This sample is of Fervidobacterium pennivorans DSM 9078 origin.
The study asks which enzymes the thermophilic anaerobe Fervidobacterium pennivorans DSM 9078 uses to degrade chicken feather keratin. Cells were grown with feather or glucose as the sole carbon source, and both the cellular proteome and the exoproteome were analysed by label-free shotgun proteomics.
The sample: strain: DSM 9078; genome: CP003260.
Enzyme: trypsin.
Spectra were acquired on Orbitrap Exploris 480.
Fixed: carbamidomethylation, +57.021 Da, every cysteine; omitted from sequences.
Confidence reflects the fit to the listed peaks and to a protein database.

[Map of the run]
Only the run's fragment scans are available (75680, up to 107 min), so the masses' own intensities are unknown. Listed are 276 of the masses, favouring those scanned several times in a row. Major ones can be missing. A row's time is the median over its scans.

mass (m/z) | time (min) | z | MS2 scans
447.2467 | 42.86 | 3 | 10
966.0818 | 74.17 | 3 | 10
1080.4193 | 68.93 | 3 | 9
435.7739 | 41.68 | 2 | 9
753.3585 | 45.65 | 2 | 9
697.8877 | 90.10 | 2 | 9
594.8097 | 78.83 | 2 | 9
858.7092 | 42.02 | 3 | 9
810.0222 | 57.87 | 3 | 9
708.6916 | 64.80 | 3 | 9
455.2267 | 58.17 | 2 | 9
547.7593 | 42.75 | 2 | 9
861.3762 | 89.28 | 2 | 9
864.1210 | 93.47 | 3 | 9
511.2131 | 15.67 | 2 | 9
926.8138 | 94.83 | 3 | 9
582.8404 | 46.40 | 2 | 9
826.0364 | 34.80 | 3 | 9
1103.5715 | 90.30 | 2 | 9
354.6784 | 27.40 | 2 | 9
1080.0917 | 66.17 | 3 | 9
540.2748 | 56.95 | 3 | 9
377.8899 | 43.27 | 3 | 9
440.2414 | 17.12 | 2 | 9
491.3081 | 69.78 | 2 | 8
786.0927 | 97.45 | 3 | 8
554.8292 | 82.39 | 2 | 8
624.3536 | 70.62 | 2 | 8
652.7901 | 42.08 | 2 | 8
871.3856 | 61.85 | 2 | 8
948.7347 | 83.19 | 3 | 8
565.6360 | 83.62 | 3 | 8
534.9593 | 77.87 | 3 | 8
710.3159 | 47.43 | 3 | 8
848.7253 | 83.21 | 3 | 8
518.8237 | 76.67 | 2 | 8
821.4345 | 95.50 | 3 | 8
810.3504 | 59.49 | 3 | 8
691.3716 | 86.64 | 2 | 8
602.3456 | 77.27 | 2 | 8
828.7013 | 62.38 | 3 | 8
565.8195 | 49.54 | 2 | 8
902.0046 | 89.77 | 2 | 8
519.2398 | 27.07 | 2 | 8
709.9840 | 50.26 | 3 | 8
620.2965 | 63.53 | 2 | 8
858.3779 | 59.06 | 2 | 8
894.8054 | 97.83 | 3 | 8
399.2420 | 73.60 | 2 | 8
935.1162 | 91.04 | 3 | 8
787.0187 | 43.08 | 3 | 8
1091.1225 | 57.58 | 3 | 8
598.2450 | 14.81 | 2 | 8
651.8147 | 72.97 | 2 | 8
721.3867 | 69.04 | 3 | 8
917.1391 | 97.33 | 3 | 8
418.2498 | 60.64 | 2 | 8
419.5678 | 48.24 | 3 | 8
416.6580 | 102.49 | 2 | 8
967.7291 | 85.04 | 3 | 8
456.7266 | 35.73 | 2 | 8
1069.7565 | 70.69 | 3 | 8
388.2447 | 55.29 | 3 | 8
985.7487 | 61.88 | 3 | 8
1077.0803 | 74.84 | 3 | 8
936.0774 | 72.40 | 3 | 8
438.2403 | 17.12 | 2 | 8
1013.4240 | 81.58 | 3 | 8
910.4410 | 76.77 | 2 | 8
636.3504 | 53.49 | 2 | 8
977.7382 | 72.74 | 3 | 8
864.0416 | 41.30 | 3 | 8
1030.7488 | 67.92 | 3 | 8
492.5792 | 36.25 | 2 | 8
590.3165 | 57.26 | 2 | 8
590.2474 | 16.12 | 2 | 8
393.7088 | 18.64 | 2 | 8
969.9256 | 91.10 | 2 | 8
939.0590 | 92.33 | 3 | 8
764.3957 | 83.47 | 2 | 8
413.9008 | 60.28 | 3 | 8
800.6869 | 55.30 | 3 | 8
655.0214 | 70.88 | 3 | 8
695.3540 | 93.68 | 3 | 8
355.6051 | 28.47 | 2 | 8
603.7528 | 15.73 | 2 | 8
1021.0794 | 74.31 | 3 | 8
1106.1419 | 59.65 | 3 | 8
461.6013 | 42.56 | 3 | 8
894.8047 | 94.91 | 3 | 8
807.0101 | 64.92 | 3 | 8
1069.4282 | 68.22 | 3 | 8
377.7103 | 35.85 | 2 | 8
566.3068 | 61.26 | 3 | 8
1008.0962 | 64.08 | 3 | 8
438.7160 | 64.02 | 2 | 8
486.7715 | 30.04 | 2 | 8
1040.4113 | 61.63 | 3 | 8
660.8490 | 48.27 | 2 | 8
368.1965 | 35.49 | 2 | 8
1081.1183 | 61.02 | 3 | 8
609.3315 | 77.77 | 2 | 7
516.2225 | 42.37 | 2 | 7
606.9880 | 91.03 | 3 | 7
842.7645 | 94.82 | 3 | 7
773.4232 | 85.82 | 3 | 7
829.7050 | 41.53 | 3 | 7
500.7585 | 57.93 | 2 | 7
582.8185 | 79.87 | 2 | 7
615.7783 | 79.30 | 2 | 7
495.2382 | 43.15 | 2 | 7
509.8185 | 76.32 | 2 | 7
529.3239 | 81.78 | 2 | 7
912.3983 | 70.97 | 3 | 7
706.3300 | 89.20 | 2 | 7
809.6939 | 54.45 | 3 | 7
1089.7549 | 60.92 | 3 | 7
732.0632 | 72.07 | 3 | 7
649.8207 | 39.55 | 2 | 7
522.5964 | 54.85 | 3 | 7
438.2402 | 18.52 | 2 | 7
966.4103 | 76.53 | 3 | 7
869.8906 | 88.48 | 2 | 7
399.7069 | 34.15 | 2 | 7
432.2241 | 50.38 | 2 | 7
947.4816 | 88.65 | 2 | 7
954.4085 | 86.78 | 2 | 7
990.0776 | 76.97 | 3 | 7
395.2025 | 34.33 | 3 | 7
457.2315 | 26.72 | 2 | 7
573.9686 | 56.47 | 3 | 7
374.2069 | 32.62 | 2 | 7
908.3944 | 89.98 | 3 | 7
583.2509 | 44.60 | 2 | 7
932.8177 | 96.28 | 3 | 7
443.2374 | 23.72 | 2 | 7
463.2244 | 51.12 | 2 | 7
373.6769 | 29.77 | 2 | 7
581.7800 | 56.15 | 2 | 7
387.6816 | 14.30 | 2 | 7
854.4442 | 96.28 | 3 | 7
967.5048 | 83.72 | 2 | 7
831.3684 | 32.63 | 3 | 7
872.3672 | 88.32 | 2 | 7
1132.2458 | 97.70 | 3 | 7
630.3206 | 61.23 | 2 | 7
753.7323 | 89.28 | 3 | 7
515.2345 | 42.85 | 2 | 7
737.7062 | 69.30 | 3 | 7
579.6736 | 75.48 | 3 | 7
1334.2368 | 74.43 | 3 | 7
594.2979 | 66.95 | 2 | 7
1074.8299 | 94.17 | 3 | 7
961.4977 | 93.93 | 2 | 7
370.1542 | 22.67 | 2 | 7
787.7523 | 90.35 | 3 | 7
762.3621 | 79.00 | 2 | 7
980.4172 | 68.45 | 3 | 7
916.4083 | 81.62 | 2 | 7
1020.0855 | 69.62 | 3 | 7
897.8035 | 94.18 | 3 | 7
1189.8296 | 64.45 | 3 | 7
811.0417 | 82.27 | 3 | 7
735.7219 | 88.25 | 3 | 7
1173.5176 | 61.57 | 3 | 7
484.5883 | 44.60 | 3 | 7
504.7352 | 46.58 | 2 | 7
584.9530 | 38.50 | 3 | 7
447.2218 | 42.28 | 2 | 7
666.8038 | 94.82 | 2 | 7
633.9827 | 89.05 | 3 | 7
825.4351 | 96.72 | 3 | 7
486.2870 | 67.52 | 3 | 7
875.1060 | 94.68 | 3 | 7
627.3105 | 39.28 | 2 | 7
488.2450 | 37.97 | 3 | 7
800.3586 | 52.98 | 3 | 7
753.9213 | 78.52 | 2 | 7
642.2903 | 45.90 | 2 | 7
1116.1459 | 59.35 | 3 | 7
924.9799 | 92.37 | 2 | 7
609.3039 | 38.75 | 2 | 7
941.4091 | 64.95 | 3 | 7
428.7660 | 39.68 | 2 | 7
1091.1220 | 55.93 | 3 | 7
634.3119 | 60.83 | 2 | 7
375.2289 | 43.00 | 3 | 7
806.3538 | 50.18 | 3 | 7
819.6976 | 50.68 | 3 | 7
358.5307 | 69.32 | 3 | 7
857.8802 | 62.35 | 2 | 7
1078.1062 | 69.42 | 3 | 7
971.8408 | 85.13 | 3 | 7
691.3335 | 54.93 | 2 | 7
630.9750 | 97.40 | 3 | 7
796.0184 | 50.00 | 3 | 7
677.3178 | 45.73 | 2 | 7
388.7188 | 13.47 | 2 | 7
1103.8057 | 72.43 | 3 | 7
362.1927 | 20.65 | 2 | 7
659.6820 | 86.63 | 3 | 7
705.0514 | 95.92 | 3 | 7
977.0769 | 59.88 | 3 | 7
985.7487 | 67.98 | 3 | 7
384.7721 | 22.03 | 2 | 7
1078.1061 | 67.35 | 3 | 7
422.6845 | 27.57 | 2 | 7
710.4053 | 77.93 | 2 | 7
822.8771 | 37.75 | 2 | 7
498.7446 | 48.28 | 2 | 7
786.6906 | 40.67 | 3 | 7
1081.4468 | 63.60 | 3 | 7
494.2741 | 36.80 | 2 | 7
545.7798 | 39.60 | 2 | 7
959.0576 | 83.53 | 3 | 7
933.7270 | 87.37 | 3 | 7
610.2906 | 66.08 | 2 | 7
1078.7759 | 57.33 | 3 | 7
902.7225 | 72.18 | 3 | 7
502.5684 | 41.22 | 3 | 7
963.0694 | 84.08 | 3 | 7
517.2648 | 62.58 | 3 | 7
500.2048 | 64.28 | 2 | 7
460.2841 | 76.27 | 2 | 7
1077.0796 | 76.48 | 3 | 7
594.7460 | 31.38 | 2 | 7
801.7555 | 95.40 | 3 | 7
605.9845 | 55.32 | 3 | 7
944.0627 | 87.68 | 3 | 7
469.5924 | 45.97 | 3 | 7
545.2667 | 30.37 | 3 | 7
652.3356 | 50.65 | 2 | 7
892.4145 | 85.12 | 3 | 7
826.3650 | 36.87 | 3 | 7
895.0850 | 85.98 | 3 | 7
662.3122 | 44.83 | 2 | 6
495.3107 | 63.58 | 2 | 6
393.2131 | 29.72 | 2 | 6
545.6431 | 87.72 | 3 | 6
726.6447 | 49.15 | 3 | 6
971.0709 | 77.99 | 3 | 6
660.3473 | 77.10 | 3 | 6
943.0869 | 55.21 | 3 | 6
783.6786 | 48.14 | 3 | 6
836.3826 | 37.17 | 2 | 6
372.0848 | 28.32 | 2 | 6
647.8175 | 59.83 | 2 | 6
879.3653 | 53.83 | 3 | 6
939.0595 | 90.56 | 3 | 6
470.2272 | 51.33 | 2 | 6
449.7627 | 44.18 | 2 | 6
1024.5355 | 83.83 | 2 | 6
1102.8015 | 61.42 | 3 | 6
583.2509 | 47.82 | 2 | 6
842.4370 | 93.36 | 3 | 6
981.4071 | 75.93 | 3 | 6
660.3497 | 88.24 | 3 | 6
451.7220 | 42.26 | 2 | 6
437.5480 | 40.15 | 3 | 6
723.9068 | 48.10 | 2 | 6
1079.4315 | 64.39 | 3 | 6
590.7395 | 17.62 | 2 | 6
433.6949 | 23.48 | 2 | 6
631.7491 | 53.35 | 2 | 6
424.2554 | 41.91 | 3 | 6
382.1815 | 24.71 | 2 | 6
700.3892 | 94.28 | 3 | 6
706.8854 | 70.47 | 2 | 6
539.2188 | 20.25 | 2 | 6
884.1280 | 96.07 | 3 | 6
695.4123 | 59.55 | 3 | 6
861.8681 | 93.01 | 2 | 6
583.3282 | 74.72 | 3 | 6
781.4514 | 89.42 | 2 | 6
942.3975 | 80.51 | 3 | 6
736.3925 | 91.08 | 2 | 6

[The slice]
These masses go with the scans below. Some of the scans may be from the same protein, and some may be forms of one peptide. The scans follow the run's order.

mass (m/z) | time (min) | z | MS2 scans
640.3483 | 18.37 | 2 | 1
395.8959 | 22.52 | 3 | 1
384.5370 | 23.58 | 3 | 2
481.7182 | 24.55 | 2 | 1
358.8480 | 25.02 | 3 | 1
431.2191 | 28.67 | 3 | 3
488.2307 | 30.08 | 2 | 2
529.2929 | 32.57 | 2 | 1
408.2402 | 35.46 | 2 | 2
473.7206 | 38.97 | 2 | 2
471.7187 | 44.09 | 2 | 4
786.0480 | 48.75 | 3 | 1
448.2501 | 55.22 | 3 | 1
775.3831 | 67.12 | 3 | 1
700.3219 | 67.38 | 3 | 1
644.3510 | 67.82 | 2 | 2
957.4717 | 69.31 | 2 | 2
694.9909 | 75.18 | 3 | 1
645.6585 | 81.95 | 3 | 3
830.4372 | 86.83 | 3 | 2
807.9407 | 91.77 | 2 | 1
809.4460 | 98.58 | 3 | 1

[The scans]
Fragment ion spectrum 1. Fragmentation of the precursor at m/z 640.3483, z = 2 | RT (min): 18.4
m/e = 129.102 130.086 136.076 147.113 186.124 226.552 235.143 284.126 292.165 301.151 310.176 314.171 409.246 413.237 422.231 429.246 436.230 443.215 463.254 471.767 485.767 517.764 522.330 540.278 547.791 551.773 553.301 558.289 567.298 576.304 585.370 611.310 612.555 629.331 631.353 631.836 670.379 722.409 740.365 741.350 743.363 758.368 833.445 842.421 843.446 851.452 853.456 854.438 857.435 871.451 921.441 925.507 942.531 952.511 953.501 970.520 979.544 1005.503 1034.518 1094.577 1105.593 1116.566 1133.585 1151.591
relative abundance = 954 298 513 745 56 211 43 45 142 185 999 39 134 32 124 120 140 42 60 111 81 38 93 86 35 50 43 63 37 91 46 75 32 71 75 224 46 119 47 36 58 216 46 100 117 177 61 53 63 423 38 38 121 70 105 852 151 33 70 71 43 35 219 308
Suggested sequence: KGDKEAELVYK (99%)
From: Probable butyrate kinase (buk, H9UAE4)
Fragment matches:
y1 147.113
y2 310.176
y3 409.246
y4 522.330
y6 722.409
y7 851.452
y8 979.544
y9 1094.577
y9 2+ 547.791
y10 1151.591
y10 2+ 576.304
b2 186.124
b3 301.151
b4 429.246
b5 558.289
b6 629.331
b7 758.368
b8 871.451
b8 2+ 436.230
b9 970.520
b9 2+ 485.767
b10 1133.585
b10 2+ 567.298
y1-H2O 129.102
y1-NH3 130.086
y2-H2O 292.165
y7-H2O 833.445
b3-NH3 284.126
b5-H2O 540.278
b6-H2O 611.310
b7-H2O 740.365
b9-H2O 952.511
b9-NH3 953.501
b10-NH3 1116.566
a9 942.531
a10 1105.593
precursor-NH3 2+ 631.836
internal AEL 314.171
internal AELV 413.237
internal EAEL 443.215
imm. Y 136.076

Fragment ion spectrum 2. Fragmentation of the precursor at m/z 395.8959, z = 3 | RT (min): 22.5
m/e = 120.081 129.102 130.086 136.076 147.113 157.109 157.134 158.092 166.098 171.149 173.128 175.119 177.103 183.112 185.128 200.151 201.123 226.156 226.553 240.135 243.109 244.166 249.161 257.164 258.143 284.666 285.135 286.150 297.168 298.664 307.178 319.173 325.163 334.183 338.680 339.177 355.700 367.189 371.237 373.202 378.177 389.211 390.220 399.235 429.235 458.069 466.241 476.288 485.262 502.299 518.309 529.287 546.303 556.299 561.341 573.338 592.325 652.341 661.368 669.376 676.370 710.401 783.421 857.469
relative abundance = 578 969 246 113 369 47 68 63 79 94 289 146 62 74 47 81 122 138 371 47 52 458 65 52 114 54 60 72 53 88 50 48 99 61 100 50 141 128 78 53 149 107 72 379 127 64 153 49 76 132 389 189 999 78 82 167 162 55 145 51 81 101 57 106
Suggested sequence: KSIFHALNQK (99%)
From: Probable butyrate kinase (buk, H9UAE4)
Fragment matches:
y1 147.113
y3 389.211
y4 502.299
y5 573.338
y6 710.401
y6 2+ 355.700
y7 857.469
y7 2+ 429.235
y9 2+ 529.287
b4 476.288
b5 2+ 307.178
b7 2+ 399.235
y1-H2O 129.102
y1-NH3 130.086
y2-NH3 258.143
y5-NH3 556.299
b5-NH3 2+ 298.664
b6-NH3 2+ 334.183
precursor-NH3 3+ 390.220
imm. F 120.081

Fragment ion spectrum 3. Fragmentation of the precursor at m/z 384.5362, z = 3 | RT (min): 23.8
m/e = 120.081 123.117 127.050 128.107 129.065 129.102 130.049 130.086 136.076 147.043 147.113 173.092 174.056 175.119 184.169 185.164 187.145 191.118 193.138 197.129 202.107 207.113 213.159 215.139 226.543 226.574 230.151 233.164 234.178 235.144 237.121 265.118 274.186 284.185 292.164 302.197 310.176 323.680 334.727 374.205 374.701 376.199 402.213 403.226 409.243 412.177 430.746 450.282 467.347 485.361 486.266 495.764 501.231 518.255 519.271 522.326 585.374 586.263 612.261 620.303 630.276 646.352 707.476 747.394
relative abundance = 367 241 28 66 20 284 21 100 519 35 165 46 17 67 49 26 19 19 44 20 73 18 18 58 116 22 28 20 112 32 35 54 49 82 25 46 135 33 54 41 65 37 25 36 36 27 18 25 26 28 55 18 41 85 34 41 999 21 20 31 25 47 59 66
Compared with scan 1, this peptide measures about 128.10 Da lighter. Recurring here: scan 1's y1, y2, y3 and y4. Moved by the same mass: scan 1's b6 to 501.231 (b5 here), b7 to 630.276 (b6 here).
Suggested sequence: GDKEAELVYK (99%)
From: Probable butyrate kinase (buk, H9UAE4)
Fragment matches:
y1 147.113
y2 310.176
y3 409.243
y4 522.326
b5 501.231
b6 630.276
y1-H2O 129.102
y1-NH3 130.086
y2-H2O 292.164
b4-H2O 412.177
b6-H2O 612.261
imm. Y 136.076

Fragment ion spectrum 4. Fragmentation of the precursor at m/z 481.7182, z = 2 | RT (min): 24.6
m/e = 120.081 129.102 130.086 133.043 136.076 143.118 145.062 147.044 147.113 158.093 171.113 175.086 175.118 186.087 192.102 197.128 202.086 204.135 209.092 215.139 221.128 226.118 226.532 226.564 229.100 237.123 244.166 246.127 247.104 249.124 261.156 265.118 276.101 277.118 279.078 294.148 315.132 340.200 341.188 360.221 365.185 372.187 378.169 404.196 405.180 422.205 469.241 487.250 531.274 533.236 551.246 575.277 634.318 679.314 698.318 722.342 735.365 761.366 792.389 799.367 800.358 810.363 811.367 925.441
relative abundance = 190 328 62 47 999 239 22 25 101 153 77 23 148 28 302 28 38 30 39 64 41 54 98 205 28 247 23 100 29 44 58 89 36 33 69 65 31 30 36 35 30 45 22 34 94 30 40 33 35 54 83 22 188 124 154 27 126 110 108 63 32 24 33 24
Suggested sequence: YTFEQM[Oxidation]K (99%)
From: Probable butyrate kinase (buk, H9UAE4)
Fragment matches:
y1 147.113
y2 294.148
y3 422.205
y4 551.246
y5 698.318
y6 799.367
b2 265.118
y1-H2O 129.102
y1-NH3 130.086
y2-NH3 277.118
y3-H2O 404.196
y3-NH3 405.180
y4-CH4SO 487.250
y4-H2O 533.236
y5-CH4SO 634.318
y6-CH4SO 735.365
b2-H2O 247.104
a2 237.123
internal TFE 378.169
imm. F 120.081
imm. Y 136.076

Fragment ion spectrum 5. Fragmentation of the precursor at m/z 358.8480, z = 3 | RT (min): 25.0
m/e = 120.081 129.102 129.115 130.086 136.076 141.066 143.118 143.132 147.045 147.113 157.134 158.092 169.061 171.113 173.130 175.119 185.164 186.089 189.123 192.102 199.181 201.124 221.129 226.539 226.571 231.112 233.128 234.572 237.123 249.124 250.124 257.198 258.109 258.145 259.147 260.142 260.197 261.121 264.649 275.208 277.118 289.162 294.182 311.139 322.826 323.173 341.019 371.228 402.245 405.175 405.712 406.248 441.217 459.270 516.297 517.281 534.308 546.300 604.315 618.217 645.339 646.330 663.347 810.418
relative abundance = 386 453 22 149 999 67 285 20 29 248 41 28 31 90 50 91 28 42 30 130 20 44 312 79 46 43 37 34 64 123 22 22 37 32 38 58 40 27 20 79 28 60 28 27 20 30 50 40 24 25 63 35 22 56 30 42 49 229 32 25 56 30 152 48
Relative to scan 4, the neutral mass is about 112.10 Da heavier. Recurring here: scan 4's y1. Shifted by that mass: that scan's y2 to 406.248 (y3 here), y3 to 534.308 (y4 here), y4 to 663.347 (y5 here), y5 to 810.418 (y6 here).
Suggested sequence: YTFEQMKK (99%)
From: Probable butyrate kinase (buk, H9UAE4)
Fragment matches:
y1 147.113
y2 275.208
y3 406.248
y4 534.308
y5 663.347
y6 810.418
y6 2+ 405.712
y1-H2O 129.102
y1-NH3 130.086
y2-H2O 257.198
y4-H2O 516.297
y4-NH3 517.281
y4-NH3 2+ 259.147
y5-H2O 645.339
y5-NH3 646.330
y5-H2O 2+ 323.173
a2 237.123
internal TF-CO 221.129
internal TF-H2O 231.112
internal TF 249.124
internal EQ 258.109
internal MK 260.142
internal FE 277.118
internal FEQ 405.175
imm. F 120.081
imm. Y 136.076

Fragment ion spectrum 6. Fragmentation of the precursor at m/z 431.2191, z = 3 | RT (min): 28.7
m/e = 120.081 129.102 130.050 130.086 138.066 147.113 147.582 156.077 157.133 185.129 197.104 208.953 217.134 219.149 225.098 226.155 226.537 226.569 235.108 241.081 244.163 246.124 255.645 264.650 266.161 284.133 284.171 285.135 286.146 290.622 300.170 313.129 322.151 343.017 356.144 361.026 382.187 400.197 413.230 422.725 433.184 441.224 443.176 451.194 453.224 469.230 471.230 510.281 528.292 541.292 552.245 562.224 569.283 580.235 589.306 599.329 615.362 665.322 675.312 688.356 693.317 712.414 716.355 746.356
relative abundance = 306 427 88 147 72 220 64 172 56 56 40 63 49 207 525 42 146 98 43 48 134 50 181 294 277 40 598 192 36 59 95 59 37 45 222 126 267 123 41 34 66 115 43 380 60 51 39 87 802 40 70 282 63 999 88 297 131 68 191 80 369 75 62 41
Suggested sequence: HSPEELAPFHK (99%)
From: Probable butyrate kinase (buk, H9UAE4)
Fragment matches:
y1 147.113
y2 284.171
y4 528.292
y4 2+ 264.650
y5 599.329
y5 2+ 300.170
y6 712.414
b2 225.098
b3 322.151
b4 451.194
b5 580.235
b5 2+ 290.622
b6 693.317
y1-H2O 129.102
y1-NH3 130.086
y2-H2O 266.161
y3-H2O 413.230
y4-H2O 510.281
y10-NH3 2+ 569.283
b4-H2O 433.184
b5-H2O 562.224
b6-H2O 675.312
a2 197.104
a5 552.245
a6 665.322
internal LA-CO 157.133
internal LA 185.129
internal FH 285.135
internal PEE 356.144
internal PFH 382.187
internal SPEE 443.176
internal APFH 453.224
internal PEEL 469.230
imm. F 120.081

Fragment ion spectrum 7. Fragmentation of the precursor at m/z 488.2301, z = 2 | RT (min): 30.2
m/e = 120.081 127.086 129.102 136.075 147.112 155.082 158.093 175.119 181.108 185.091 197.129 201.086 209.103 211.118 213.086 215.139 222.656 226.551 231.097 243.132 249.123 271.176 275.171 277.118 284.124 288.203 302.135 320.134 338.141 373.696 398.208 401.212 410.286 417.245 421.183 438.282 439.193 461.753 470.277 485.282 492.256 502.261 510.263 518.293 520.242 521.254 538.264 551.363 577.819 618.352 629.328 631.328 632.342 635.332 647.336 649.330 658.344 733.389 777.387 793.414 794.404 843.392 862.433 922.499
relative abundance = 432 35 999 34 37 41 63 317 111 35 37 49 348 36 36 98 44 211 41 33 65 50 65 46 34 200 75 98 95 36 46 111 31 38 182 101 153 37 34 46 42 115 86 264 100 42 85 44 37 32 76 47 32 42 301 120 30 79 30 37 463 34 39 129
Suggested sequence: GDGPFTPER (85%); alternatively something else (15%)
From: Probable butyrate kinase (buk, H9UAE4)
Fragment matches:
y1 175.119
y3 401.212
y4 502.261
y5 649.330
y6 2+ 373.696
y1-NH3 158.093
imm. F 120.081

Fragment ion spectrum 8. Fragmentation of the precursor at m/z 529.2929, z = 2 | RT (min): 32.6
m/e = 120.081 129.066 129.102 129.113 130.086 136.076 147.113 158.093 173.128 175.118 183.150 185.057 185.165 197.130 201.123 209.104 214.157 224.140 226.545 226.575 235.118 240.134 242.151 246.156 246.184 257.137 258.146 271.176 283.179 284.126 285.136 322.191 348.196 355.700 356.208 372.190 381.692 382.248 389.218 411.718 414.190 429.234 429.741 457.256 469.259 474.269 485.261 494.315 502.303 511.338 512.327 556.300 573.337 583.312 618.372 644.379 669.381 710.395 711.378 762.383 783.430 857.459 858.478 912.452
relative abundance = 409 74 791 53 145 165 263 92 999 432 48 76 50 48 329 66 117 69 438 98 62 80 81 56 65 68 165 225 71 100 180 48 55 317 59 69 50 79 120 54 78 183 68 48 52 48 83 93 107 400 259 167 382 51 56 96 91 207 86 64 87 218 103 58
Relative to scan 2, this peptide measures about 128.09 Da lighter. The peaks in common include scan 2's y1, y3, y4, y5, y6, y6 2+, y7 and y7 2+. Shifted by that mass: that scan's b4 to 348.196 (b3 here).
Suggested sequence: SIFHALNQK (99%)
From: Probable butyrate kinase (buk, H9UAE4)
Fragment matches:
y1 147.113
y3 389.218
y4 502.303
y5 573.337
y6 710.395
y6 2+ 355.700
y7 857.459
y7 2+ 429.234
b2 201.123
b3 348.196
b6 669.381
b7 783.430
y1-H2O 129.102
y1-NH3 130.086
y2-NH3 258.146
y3-NH3 372.190
y5-NH3 556.300
a2 173.128
internal HA 209.104
internal FH 285.136
internal IFHA 469.259
imm. F 120.081

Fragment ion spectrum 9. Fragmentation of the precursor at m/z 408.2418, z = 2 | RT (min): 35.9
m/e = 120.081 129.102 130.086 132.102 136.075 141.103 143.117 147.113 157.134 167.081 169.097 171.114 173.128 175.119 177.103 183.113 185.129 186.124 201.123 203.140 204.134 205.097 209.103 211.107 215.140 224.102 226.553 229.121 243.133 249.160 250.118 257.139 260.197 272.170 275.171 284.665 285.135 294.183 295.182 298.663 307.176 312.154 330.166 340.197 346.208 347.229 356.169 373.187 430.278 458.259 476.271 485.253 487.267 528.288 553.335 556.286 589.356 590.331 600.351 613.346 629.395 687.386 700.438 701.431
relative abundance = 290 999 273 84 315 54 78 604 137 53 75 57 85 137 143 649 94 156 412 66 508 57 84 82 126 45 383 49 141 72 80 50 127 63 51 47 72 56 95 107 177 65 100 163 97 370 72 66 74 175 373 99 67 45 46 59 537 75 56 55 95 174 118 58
Suggested sequence: unidentified

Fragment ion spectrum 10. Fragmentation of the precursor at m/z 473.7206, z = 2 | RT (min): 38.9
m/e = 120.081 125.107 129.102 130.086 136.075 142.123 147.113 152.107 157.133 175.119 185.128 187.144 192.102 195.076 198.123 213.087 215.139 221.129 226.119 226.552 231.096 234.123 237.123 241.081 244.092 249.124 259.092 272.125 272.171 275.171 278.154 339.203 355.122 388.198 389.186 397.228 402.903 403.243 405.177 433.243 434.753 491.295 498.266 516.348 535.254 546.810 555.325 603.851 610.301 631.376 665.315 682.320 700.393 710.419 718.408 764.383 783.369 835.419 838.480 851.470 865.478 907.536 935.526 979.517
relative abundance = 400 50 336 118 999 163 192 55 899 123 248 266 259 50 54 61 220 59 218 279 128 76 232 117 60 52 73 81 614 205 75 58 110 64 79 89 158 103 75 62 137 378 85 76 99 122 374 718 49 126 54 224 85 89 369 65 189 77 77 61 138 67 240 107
Against scan 4, this peptide measures about 16.00 Da lighter. Shared peaks include that scan's y1. Shifted by that mass: that scan's y2 to 278.154, y4 to 535.254, y5 to 682.320, y6 to 783.369.
Suggested sequence: YTFEQMK (99%)
From: Probable butyrate kinase (buk, H9UAE4)
Fragment matches:
y1 147.113
y2 278.154
y4 535.254
y5 682.320
y6 783.369
y1-H2O 129.102
y1-NH3 130.086
y3-H2O 388.198
y3-NH3 389.186
a2 237.123
internal FEQ 405.177
imm. F 120.081
imm. Y 136.075

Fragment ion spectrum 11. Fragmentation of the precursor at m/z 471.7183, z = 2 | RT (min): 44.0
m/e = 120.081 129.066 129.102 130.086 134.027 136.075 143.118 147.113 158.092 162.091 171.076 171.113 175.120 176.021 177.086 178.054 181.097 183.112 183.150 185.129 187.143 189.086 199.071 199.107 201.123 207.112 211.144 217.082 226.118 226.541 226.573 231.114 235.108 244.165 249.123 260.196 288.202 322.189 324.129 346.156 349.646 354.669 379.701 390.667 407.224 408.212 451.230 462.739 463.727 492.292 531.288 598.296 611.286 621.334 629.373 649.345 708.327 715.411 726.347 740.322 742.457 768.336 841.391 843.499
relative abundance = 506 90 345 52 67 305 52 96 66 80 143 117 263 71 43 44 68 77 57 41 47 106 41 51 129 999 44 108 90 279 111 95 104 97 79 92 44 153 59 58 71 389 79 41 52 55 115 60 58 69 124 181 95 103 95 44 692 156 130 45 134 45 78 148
Suggested sequence: TDQFEFR (99%)
From: Probable butyrate kinase (buk, H9UAE4)
Fragment matches:
y1 175.120
y2 322.189
y3 451.230
y4 598.296
y5 726.347
y6 841.391
b2 217.082
y1-NH3 158.092
b2-H2O 199.071
a2 189.086
imm. F 120.081

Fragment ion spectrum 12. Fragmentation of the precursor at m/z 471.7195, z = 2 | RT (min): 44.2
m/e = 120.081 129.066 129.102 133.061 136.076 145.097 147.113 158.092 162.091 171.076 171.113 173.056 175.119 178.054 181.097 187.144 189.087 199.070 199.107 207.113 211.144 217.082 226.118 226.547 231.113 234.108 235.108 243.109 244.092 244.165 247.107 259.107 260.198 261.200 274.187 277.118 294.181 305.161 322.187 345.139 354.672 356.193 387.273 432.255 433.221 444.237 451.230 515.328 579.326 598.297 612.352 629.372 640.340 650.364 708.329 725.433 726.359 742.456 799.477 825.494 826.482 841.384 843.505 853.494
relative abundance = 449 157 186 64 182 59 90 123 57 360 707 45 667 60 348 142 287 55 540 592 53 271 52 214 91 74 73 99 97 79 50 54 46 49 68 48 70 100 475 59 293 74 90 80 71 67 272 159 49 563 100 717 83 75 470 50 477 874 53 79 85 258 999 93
Same precursor as scan 11 and at about the same time. The peaks in common include that scan's b2, y1, y2, y3, y4, y5 and y6.
Suggested sequence: TDQFEFR (99%)
From: Probable butyrate kinase (buk, H9UAE4)
Fragment matches:
y1 175.119
y2 322.187
y3 451.230
y4 598.297
y5 726.359
y6 841.384
b2 217.082
b3 345.139
y1-NH3 158.092
y2-NH3 305.161
y3-H2O 433.221
y5-H2O 2+ 354.672
b2-H2O 199.070
a2 189.087
imm. F 120.081

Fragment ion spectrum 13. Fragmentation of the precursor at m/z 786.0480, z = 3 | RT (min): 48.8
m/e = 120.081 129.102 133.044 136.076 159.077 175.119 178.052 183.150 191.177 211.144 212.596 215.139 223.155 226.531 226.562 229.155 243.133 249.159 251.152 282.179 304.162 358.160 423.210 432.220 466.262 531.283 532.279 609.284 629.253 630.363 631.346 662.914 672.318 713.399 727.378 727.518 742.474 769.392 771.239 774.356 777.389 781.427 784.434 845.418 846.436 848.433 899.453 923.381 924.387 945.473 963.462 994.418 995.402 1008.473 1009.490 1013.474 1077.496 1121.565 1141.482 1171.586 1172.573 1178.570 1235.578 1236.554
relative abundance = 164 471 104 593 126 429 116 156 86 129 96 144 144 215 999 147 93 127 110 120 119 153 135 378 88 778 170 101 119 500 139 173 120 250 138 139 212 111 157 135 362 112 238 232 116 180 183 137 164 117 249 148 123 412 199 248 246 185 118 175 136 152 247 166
Suggested sequence: IKGAGGM[Oxidation]VDYLGTNDAM[Oxidation]VVQER (98%)
From: Probable butyrate kinase (buk, H9UAE4)
Fragment matches:
y1 175.119
y2 304.162
y3 432.220
y4 531.283
y5 630.363
y6 777.389
y7 848.433
y8 963.462
y9 1077.496
y11 1235.578
b9 845.418
b9 2+ 423.210
b10 1008.473
b11 1121.565
b12 1178.570
y7-CH4SO 784.434
y8-CH4SO 899.453
y11-H2O 2+ 609.284
b3-NH3 282.179
internal GT 159.077
imm. Y 136.076

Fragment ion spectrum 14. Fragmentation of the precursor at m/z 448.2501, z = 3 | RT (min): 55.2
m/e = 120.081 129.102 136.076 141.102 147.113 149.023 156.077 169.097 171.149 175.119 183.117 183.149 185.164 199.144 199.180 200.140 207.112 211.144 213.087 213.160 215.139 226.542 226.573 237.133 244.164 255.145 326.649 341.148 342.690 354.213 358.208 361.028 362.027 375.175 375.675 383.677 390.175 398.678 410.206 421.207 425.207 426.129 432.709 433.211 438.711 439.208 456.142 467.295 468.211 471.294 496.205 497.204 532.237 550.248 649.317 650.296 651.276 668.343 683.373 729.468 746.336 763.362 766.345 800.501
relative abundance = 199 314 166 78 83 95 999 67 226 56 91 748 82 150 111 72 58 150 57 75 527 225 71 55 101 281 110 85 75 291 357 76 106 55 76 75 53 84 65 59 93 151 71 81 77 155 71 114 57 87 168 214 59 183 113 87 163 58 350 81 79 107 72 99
Suggested sequence: KYEEVNLIVVH (99%)
From: Probable butyrate kinase (buk, H9UAE4)
Fragment matches:
y1 156.077
y2 255.145
y3 354.213
y4 467.295
b3 421.207
b4 550.248
b5 649.317
b6 763.362
y2-H2O 237.133
b4-H2O 532.237
b6-NH3 746.336
imm. Y 136.076

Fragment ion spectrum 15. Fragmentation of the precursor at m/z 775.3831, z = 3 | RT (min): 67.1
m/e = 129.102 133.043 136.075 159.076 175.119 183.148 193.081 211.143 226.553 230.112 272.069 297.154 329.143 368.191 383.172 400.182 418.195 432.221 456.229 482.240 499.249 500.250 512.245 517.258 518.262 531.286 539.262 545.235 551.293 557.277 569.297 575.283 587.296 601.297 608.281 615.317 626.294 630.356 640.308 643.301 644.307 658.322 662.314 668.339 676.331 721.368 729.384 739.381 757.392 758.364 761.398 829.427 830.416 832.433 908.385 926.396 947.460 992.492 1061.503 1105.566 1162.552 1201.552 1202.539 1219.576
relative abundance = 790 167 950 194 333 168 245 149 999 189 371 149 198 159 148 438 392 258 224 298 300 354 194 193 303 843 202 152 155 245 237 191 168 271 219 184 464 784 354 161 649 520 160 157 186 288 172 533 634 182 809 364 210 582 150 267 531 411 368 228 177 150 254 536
Compared with scan 13, this peptide measures about 31.99 Da lighter. Recurring here: scan 13's y1, y3, y4 and y5.
Suggested sequence: IKGAGGMVDYLGTNDAMVVQER (99%)
From: Probable butyrate kinase (buk, H9UAE4)
Fragment matches:
y1 175.119
y3 432.221
y4 531.286
y5 630.356
y6 761.398
y7 832.433
y8 947.460
y9 1061.503
y10 1162.552
y11 1219.576
b9 829.427
b10 992.492
b11 1105.566
y11-H2O 1201.552
y11-NH3 1202.539
y12-NH3 2+ 658.322
internal GT 159.076
imm. Y 136.075

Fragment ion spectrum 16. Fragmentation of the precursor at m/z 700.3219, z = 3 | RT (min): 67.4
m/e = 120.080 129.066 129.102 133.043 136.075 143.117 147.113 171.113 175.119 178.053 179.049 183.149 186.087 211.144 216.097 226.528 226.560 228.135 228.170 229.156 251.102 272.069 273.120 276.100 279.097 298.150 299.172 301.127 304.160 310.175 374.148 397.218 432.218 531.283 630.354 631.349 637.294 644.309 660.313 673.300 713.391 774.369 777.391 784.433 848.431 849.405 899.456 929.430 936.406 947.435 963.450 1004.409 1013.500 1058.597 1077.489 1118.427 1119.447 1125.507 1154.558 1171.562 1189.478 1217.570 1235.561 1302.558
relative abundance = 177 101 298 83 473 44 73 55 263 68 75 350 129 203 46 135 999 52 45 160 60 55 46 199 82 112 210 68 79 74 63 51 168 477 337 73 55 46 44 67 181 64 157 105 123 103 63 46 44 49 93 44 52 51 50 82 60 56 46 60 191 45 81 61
Against scan 13, the neutral mass is about 257.18 Da lighter. Recurring here: that scan's y3, y4, y5, y6, y7, y8, y9 and y11.
Suggested sequence: GAGGMVDYLGTNDAM[Oxidation]VVQER (99%)
From: Probable butyrate kinase (buk, H9UAE4)
Fragment matches:
y1 175.119
y2 304.160
y3 432.218
y4 531.283
y5 630.354
y6 777.391
y7 848.431
y8 963.450
y9 1077.489
y11 1235.561
b2 129.066
b3 186.087
b5 374.148
y6-CH4SO 713.391
y7-CH4SO 784.433
y8-CH4SO 899.456
y9-CH4SO 1013.500
y11-CH4SO 1171.562
y11-H2O 1217.570
internal GTN 273.120
imm. Y 136.075

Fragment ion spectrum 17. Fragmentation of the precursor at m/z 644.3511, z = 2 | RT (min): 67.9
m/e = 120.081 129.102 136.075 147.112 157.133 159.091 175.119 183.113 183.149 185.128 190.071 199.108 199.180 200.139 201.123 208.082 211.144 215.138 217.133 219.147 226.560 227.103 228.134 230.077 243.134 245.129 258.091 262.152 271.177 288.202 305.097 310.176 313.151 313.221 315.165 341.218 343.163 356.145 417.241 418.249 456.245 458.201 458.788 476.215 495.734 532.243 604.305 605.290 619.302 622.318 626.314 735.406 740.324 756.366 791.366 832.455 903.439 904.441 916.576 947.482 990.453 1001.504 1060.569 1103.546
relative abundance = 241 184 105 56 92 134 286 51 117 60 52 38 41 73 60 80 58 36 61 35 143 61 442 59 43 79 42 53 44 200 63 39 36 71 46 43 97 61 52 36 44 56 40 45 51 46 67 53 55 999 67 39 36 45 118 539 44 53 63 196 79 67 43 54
Suggested sequence: GGLLDPIPGGTYK (99%)
From: Probable butyrate kinase (buk, H9UAE4)
Fragment matches:
y1 147.112
y2 310.176
y6 622.318
y7 735.406
y8 832.455
y9 947.482
y10 1060.569
b3 228.134
b4 341.218
b5 456.245
y1-H2O 129.102
y6-H2O 604.305
y6-NH3 605.290
a3 200.139
a4 313.221
internal PI-CO 183.149
internal PI 211.144
internal PGGT 313.151
internal PGGTY 476.215
imm. Y 136.075

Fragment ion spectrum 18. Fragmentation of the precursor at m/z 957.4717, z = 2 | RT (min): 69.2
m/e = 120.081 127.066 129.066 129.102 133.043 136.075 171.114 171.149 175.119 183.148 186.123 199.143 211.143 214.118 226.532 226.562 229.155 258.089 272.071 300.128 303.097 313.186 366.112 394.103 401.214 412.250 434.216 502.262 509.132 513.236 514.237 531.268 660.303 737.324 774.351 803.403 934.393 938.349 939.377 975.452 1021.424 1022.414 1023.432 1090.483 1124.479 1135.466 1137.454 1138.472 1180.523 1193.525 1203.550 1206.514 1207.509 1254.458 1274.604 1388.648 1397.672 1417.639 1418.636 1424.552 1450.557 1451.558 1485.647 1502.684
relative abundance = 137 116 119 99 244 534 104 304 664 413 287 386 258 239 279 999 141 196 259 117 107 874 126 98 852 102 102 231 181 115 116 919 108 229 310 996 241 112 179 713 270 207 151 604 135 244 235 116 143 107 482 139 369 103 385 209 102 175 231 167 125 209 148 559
Relative to scan 7, this peptide measures about 938.48 Da heavier. Shared peaks include scan 7's y1, y3 and y4.
Suggested sequence: VVNVNNALDGDGPFTPER (99%)
From: Probable butyrate kinase (buk, H9UAE4)
Fragment matches:
y1 175.119
y3 401.214
y4 502.262
y7 803.403
y9 975.452
y10 1090.483
y11 1203.550
y12 1274.604
y13 1388.648
y14 1502.684
b2 199.143
b3 313.186
b4 412.250
y14-NH3 1485.647
a2 171.149
internal VN-CO 186.123
internal VN 214.118
internal NNA 300.128
imm. F 120.081

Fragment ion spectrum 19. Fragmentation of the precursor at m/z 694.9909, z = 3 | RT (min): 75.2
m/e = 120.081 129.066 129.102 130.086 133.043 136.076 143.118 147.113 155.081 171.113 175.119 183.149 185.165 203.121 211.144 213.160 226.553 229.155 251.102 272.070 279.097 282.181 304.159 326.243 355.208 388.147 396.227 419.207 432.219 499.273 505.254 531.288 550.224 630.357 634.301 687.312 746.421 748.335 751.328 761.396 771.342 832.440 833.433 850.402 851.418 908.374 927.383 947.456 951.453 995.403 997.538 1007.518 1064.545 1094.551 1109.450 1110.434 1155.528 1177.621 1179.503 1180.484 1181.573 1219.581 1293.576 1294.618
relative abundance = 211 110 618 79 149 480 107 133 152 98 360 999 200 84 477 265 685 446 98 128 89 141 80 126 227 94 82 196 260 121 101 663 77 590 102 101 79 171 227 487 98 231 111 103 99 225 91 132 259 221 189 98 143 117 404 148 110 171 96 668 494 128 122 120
Relative to scan 16, this peptide measures about 15.99 Da lighter. The peaks in common include scan 16's b2, y1, y2, y3, y4 and y5. Shifted by that mass: that scan's y6 to 761.396, y7 to 832.440, y8 to 947.456, y11 to 1219.581.
Suggested sequence: GAGGMVDYLGTNDAMVVQER (99%)
From: Probable butyrate kinase (buk, H9UAE4)
Fragment matches:
y1 175.119
y2 304.159
y3 432.219
y4 531.288
y5 630.357
y6 761.396
y7 832.440
y8 947.456
y11 1219.581
b2 129.066
internal GTND 388.147
imm. Y 136.076

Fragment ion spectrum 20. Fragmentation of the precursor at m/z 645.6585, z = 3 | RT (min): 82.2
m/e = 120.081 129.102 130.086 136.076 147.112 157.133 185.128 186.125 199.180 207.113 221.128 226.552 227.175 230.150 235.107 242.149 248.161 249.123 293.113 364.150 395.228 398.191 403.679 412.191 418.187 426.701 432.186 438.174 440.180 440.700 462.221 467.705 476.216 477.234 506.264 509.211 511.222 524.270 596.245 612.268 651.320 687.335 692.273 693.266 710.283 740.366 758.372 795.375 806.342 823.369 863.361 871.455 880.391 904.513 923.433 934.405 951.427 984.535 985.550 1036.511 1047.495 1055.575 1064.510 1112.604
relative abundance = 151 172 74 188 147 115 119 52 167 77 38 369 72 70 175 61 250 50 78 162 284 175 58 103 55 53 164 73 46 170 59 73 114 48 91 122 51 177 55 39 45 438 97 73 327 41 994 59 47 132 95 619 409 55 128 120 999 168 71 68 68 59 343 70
Suggested sequence: NGEHASNLGALIAYEFTK (99%)
From: Probable butyrate kinase (buk, H9UAE4)
Fragment matches:
y1 147.112
y2 248.161
y3 395.228
y4 524.270
y5 687.335
y6 758.372
y7 871.455
y8 984.535
y9 1055.575
y10 1112.604
b4 438.174
b5 509.211
b6 596.245
b7 710.283
b8 823.369
b8 2+ 412.191
b9 880.391
b9 2+ 440.700
b10 951.427
b10 2+ 476.216
b11 1064.510
y1-H2O 129.102
y1-NH3 130.086
y2-H2O 230.150
y4-H2O 506.264
y6-H2O 740.366
b7-H2O 692.273
b7-NH3 693.266
b8-NH3 806.342
b8-NH3 2+ 403.679
b9-NH3 863.361
b9-NH3 2+ 432.186
b10-NH3 934.405
b10-NH3 2+ 467.705
b11-NH3 1047.495
a8 795.375
a10 923.433
a11 1036.511
internal AL-CO 157.133
internal AL 185.128
internal LI-CO 199.180
internal AY-CO 207.113
internal FT-CO 221.128
internal LI 227.175
internal AY 235.107
internal LGA 242.149
internal FT 249.123
internal YE 293.113
internal AYE 364.150
internal YEF 440.180
internal IAYE 477.234
internal AYEF 511.222
imm. F 120.081
imm. Y 136.076

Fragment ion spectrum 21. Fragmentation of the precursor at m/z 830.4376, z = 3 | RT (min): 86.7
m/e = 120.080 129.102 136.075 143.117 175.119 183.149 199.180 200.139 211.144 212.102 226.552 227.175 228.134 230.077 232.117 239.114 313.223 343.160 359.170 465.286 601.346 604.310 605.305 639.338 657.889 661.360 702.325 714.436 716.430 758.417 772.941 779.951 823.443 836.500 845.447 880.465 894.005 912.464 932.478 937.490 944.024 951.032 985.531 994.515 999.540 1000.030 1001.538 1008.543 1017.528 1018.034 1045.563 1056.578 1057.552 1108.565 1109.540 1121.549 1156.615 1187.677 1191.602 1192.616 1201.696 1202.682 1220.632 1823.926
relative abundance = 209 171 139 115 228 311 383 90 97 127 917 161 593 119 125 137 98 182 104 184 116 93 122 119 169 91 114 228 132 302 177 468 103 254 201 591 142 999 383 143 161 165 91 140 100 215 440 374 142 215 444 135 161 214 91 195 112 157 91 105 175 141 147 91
Suggested sequence: GGLLDPIPGGTYKVTEDM[Oxidation]LEVLR (90%)
From: Probable butyrate kinase (buk, H9UAE4)
Fragment matches:
y1 175.119
y9 1121.549
y16 1823.926
y16 2+ 912.464
y18 2+ 1017.528
b3 228.134
y6-H2O 758.417
y9-CH4SO 1057.552
y10-CH4SO 1156.615
y16-CH4SO 2+ 880.465
y18-CH4SO 2+ 985.531
a3 200.139
internal PGG 212.102
internal PGGTYK 604.310
imm. Y 136.075
y18 2+ M+1 1018.034

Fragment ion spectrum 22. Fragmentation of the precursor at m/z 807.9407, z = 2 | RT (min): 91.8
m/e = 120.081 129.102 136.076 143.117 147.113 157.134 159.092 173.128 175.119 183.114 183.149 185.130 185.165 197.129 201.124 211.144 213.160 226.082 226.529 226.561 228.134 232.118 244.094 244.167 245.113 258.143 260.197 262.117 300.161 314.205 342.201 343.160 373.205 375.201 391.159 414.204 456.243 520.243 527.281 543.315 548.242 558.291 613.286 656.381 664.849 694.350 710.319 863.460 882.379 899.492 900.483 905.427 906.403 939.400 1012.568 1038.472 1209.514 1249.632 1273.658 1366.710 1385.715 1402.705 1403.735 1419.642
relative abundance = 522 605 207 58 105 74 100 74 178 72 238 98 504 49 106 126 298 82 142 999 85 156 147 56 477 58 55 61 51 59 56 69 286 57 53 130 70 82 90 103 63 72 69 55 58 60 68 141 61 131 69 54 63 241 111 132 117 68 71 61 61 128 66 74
Suggested sequence: IVENFLNEIGIKPE (99%)
From: Probable butyrate kinase (buk, H9UAE4)
Fragment matches:
y2 245.113
y3 373.205
y5 543.315
y8 899.492
y9 1012.568
y11 1273.658
y12 1402.705
b2 213.160
b3 342.201
b4 456.243
y12-NH3 1385.715
a2 185.165
a3 314.205
internal VEN 343.160
internal NFL 375.201
internal ENF 391.159
imm. F 120.081

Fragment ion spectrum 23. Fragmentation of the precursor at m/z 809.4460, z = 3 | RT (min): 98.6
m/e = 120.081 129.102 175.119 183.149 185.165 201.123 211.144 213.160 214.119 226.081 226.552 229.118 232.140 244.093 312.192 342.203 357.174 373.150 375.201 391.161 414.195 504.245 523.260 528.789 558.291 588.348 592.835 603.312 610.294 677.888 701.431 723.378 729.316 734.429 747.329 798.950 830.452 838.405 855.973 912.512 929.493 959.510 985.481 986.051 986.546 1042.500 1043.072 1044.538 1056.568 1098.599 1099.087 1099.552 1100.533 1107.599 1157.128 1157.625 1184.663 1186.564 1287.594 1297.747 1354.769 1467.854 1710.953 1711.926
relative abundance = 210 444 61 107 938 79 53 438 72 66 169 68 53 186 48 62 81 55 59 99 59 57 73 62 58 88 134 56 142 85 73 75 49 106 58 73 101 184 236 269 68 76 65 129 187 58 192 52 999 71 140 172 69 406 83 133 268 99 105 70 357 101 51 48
Relative to scan 22, this peptide measures about 811.45 Da heavier. The peaks in common include scan 22's b2 and b3. Shifted by that mass: that scan's y2 to 1056.568 (y10 here), y3 to 1184.663 (y11 here), y5 to 1354.769 (y13 here), y8 to 1710.953 (y16 here).
Suggested sequence: IVENFLNEIGIKPEELSAVVGR (99%)
From: Probable butyrate kinase (buk, H9UAE4)
Fragment matches:
y1 175.119
y2 232.140
y6 588.348
y7 701.431
y9 959.510
y10 1056.568
y10 2+ 528.789
y11 1184.663
y11 2+ 592.835
y12 1297.747
y13 1354.769
y13 2+ 677.888
y14 1467.854
y14 2+ 734.429
y16 1710.953
y16 2+ 855.973
y17 2+ 912.512
y18 2+ 986.051
y19 2+ 1043.072
y20 2+ 1107.599
y21 2+ 1157.128
b2 213.160
b3 342.203
b5 603.312
y20-H2O 2+ 1098.599
y20-NH3 2+ 1099.087
a2 185.165
internal LS 201.123
internal EN-H2O 226.081
internal VE 229.118
internal EN 244.093
internal LNE 357.174
internal ENF-H2O 373.150
internal NFL 375.201
internal ENF 391.161
internal NEIG 414.195
internal ENFL 504.245
imm. F 120.081
y18 2+ M+1 986.546
y21 2+ M+1 1157.625

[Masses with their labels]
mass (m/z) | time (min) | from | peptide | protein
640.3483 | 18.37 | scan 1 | KGDKEAELVYK | buk
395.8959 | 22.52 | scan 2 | KSIFHALNQK | buk
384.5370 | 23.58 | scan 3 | GDKEAELVYK | buk
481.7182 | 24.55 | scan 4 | YTFEQM[Oxidation]K | buk
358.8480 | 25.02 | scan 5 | YTFEQMKK | buk
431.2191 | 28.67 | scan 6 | HSPEELAPFHK | buk
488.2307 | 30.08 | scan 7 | GDGPFTPER | buk
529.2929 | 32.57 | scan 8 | SIFHALNQK | buk
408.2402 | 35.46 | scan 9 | unknown | -
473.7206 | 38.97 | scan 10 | YTFEQMK | buk
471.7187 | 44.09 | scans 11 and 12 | TDQFEFR | buk
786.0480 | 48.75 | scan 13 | IKGAGGM[Oxidation]VDYLGTNDAM[Oxidation]VVQER | buk
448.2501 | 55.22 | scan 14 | KYEEVNLIVVH | buk
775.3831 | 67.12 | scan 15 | IKGAGGMVDYLGTNDAMVVQER | buk
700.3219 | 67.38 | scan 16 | GAGGMVDYLGTNDAM[Oxidation]VVQER | buk
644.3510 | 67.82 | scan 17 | GGLLDPIPGGTYK | buk
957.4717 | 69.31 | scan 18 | VVNVNNALDGDGPFTPER | buk
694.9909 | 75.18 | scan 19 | GAGGMVDYLGTNDAMVVQER | buk
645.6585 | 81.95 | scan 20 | NGEHASNLGALIAYEFTK | buk
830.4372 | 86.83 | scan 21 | GGLLDPIPGGTYKVTEDM[Oxidation]LEVLR | buk
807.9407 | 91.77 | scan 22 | IVENFLNEIGIKPE | buk
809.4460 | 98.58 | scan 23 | IVENFLNEIGIKPEELSAVVGR | buk

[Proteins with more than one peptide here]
- Scans 1, 2, 3, 4, 5, 6, 7, 8, 10, 11, 12, 13, 14, 15, 16, 17, 18, 19, 20, 21, 22 and 23: 18 peptides of Probable butyrate kinase (buk, H9UAE4). These scans cover residues 31-41, 43-49, 52-96, 100-117, 149-158, 171-181, 196-213, 231-238, 240-261 and 264-274 of its 361 residues.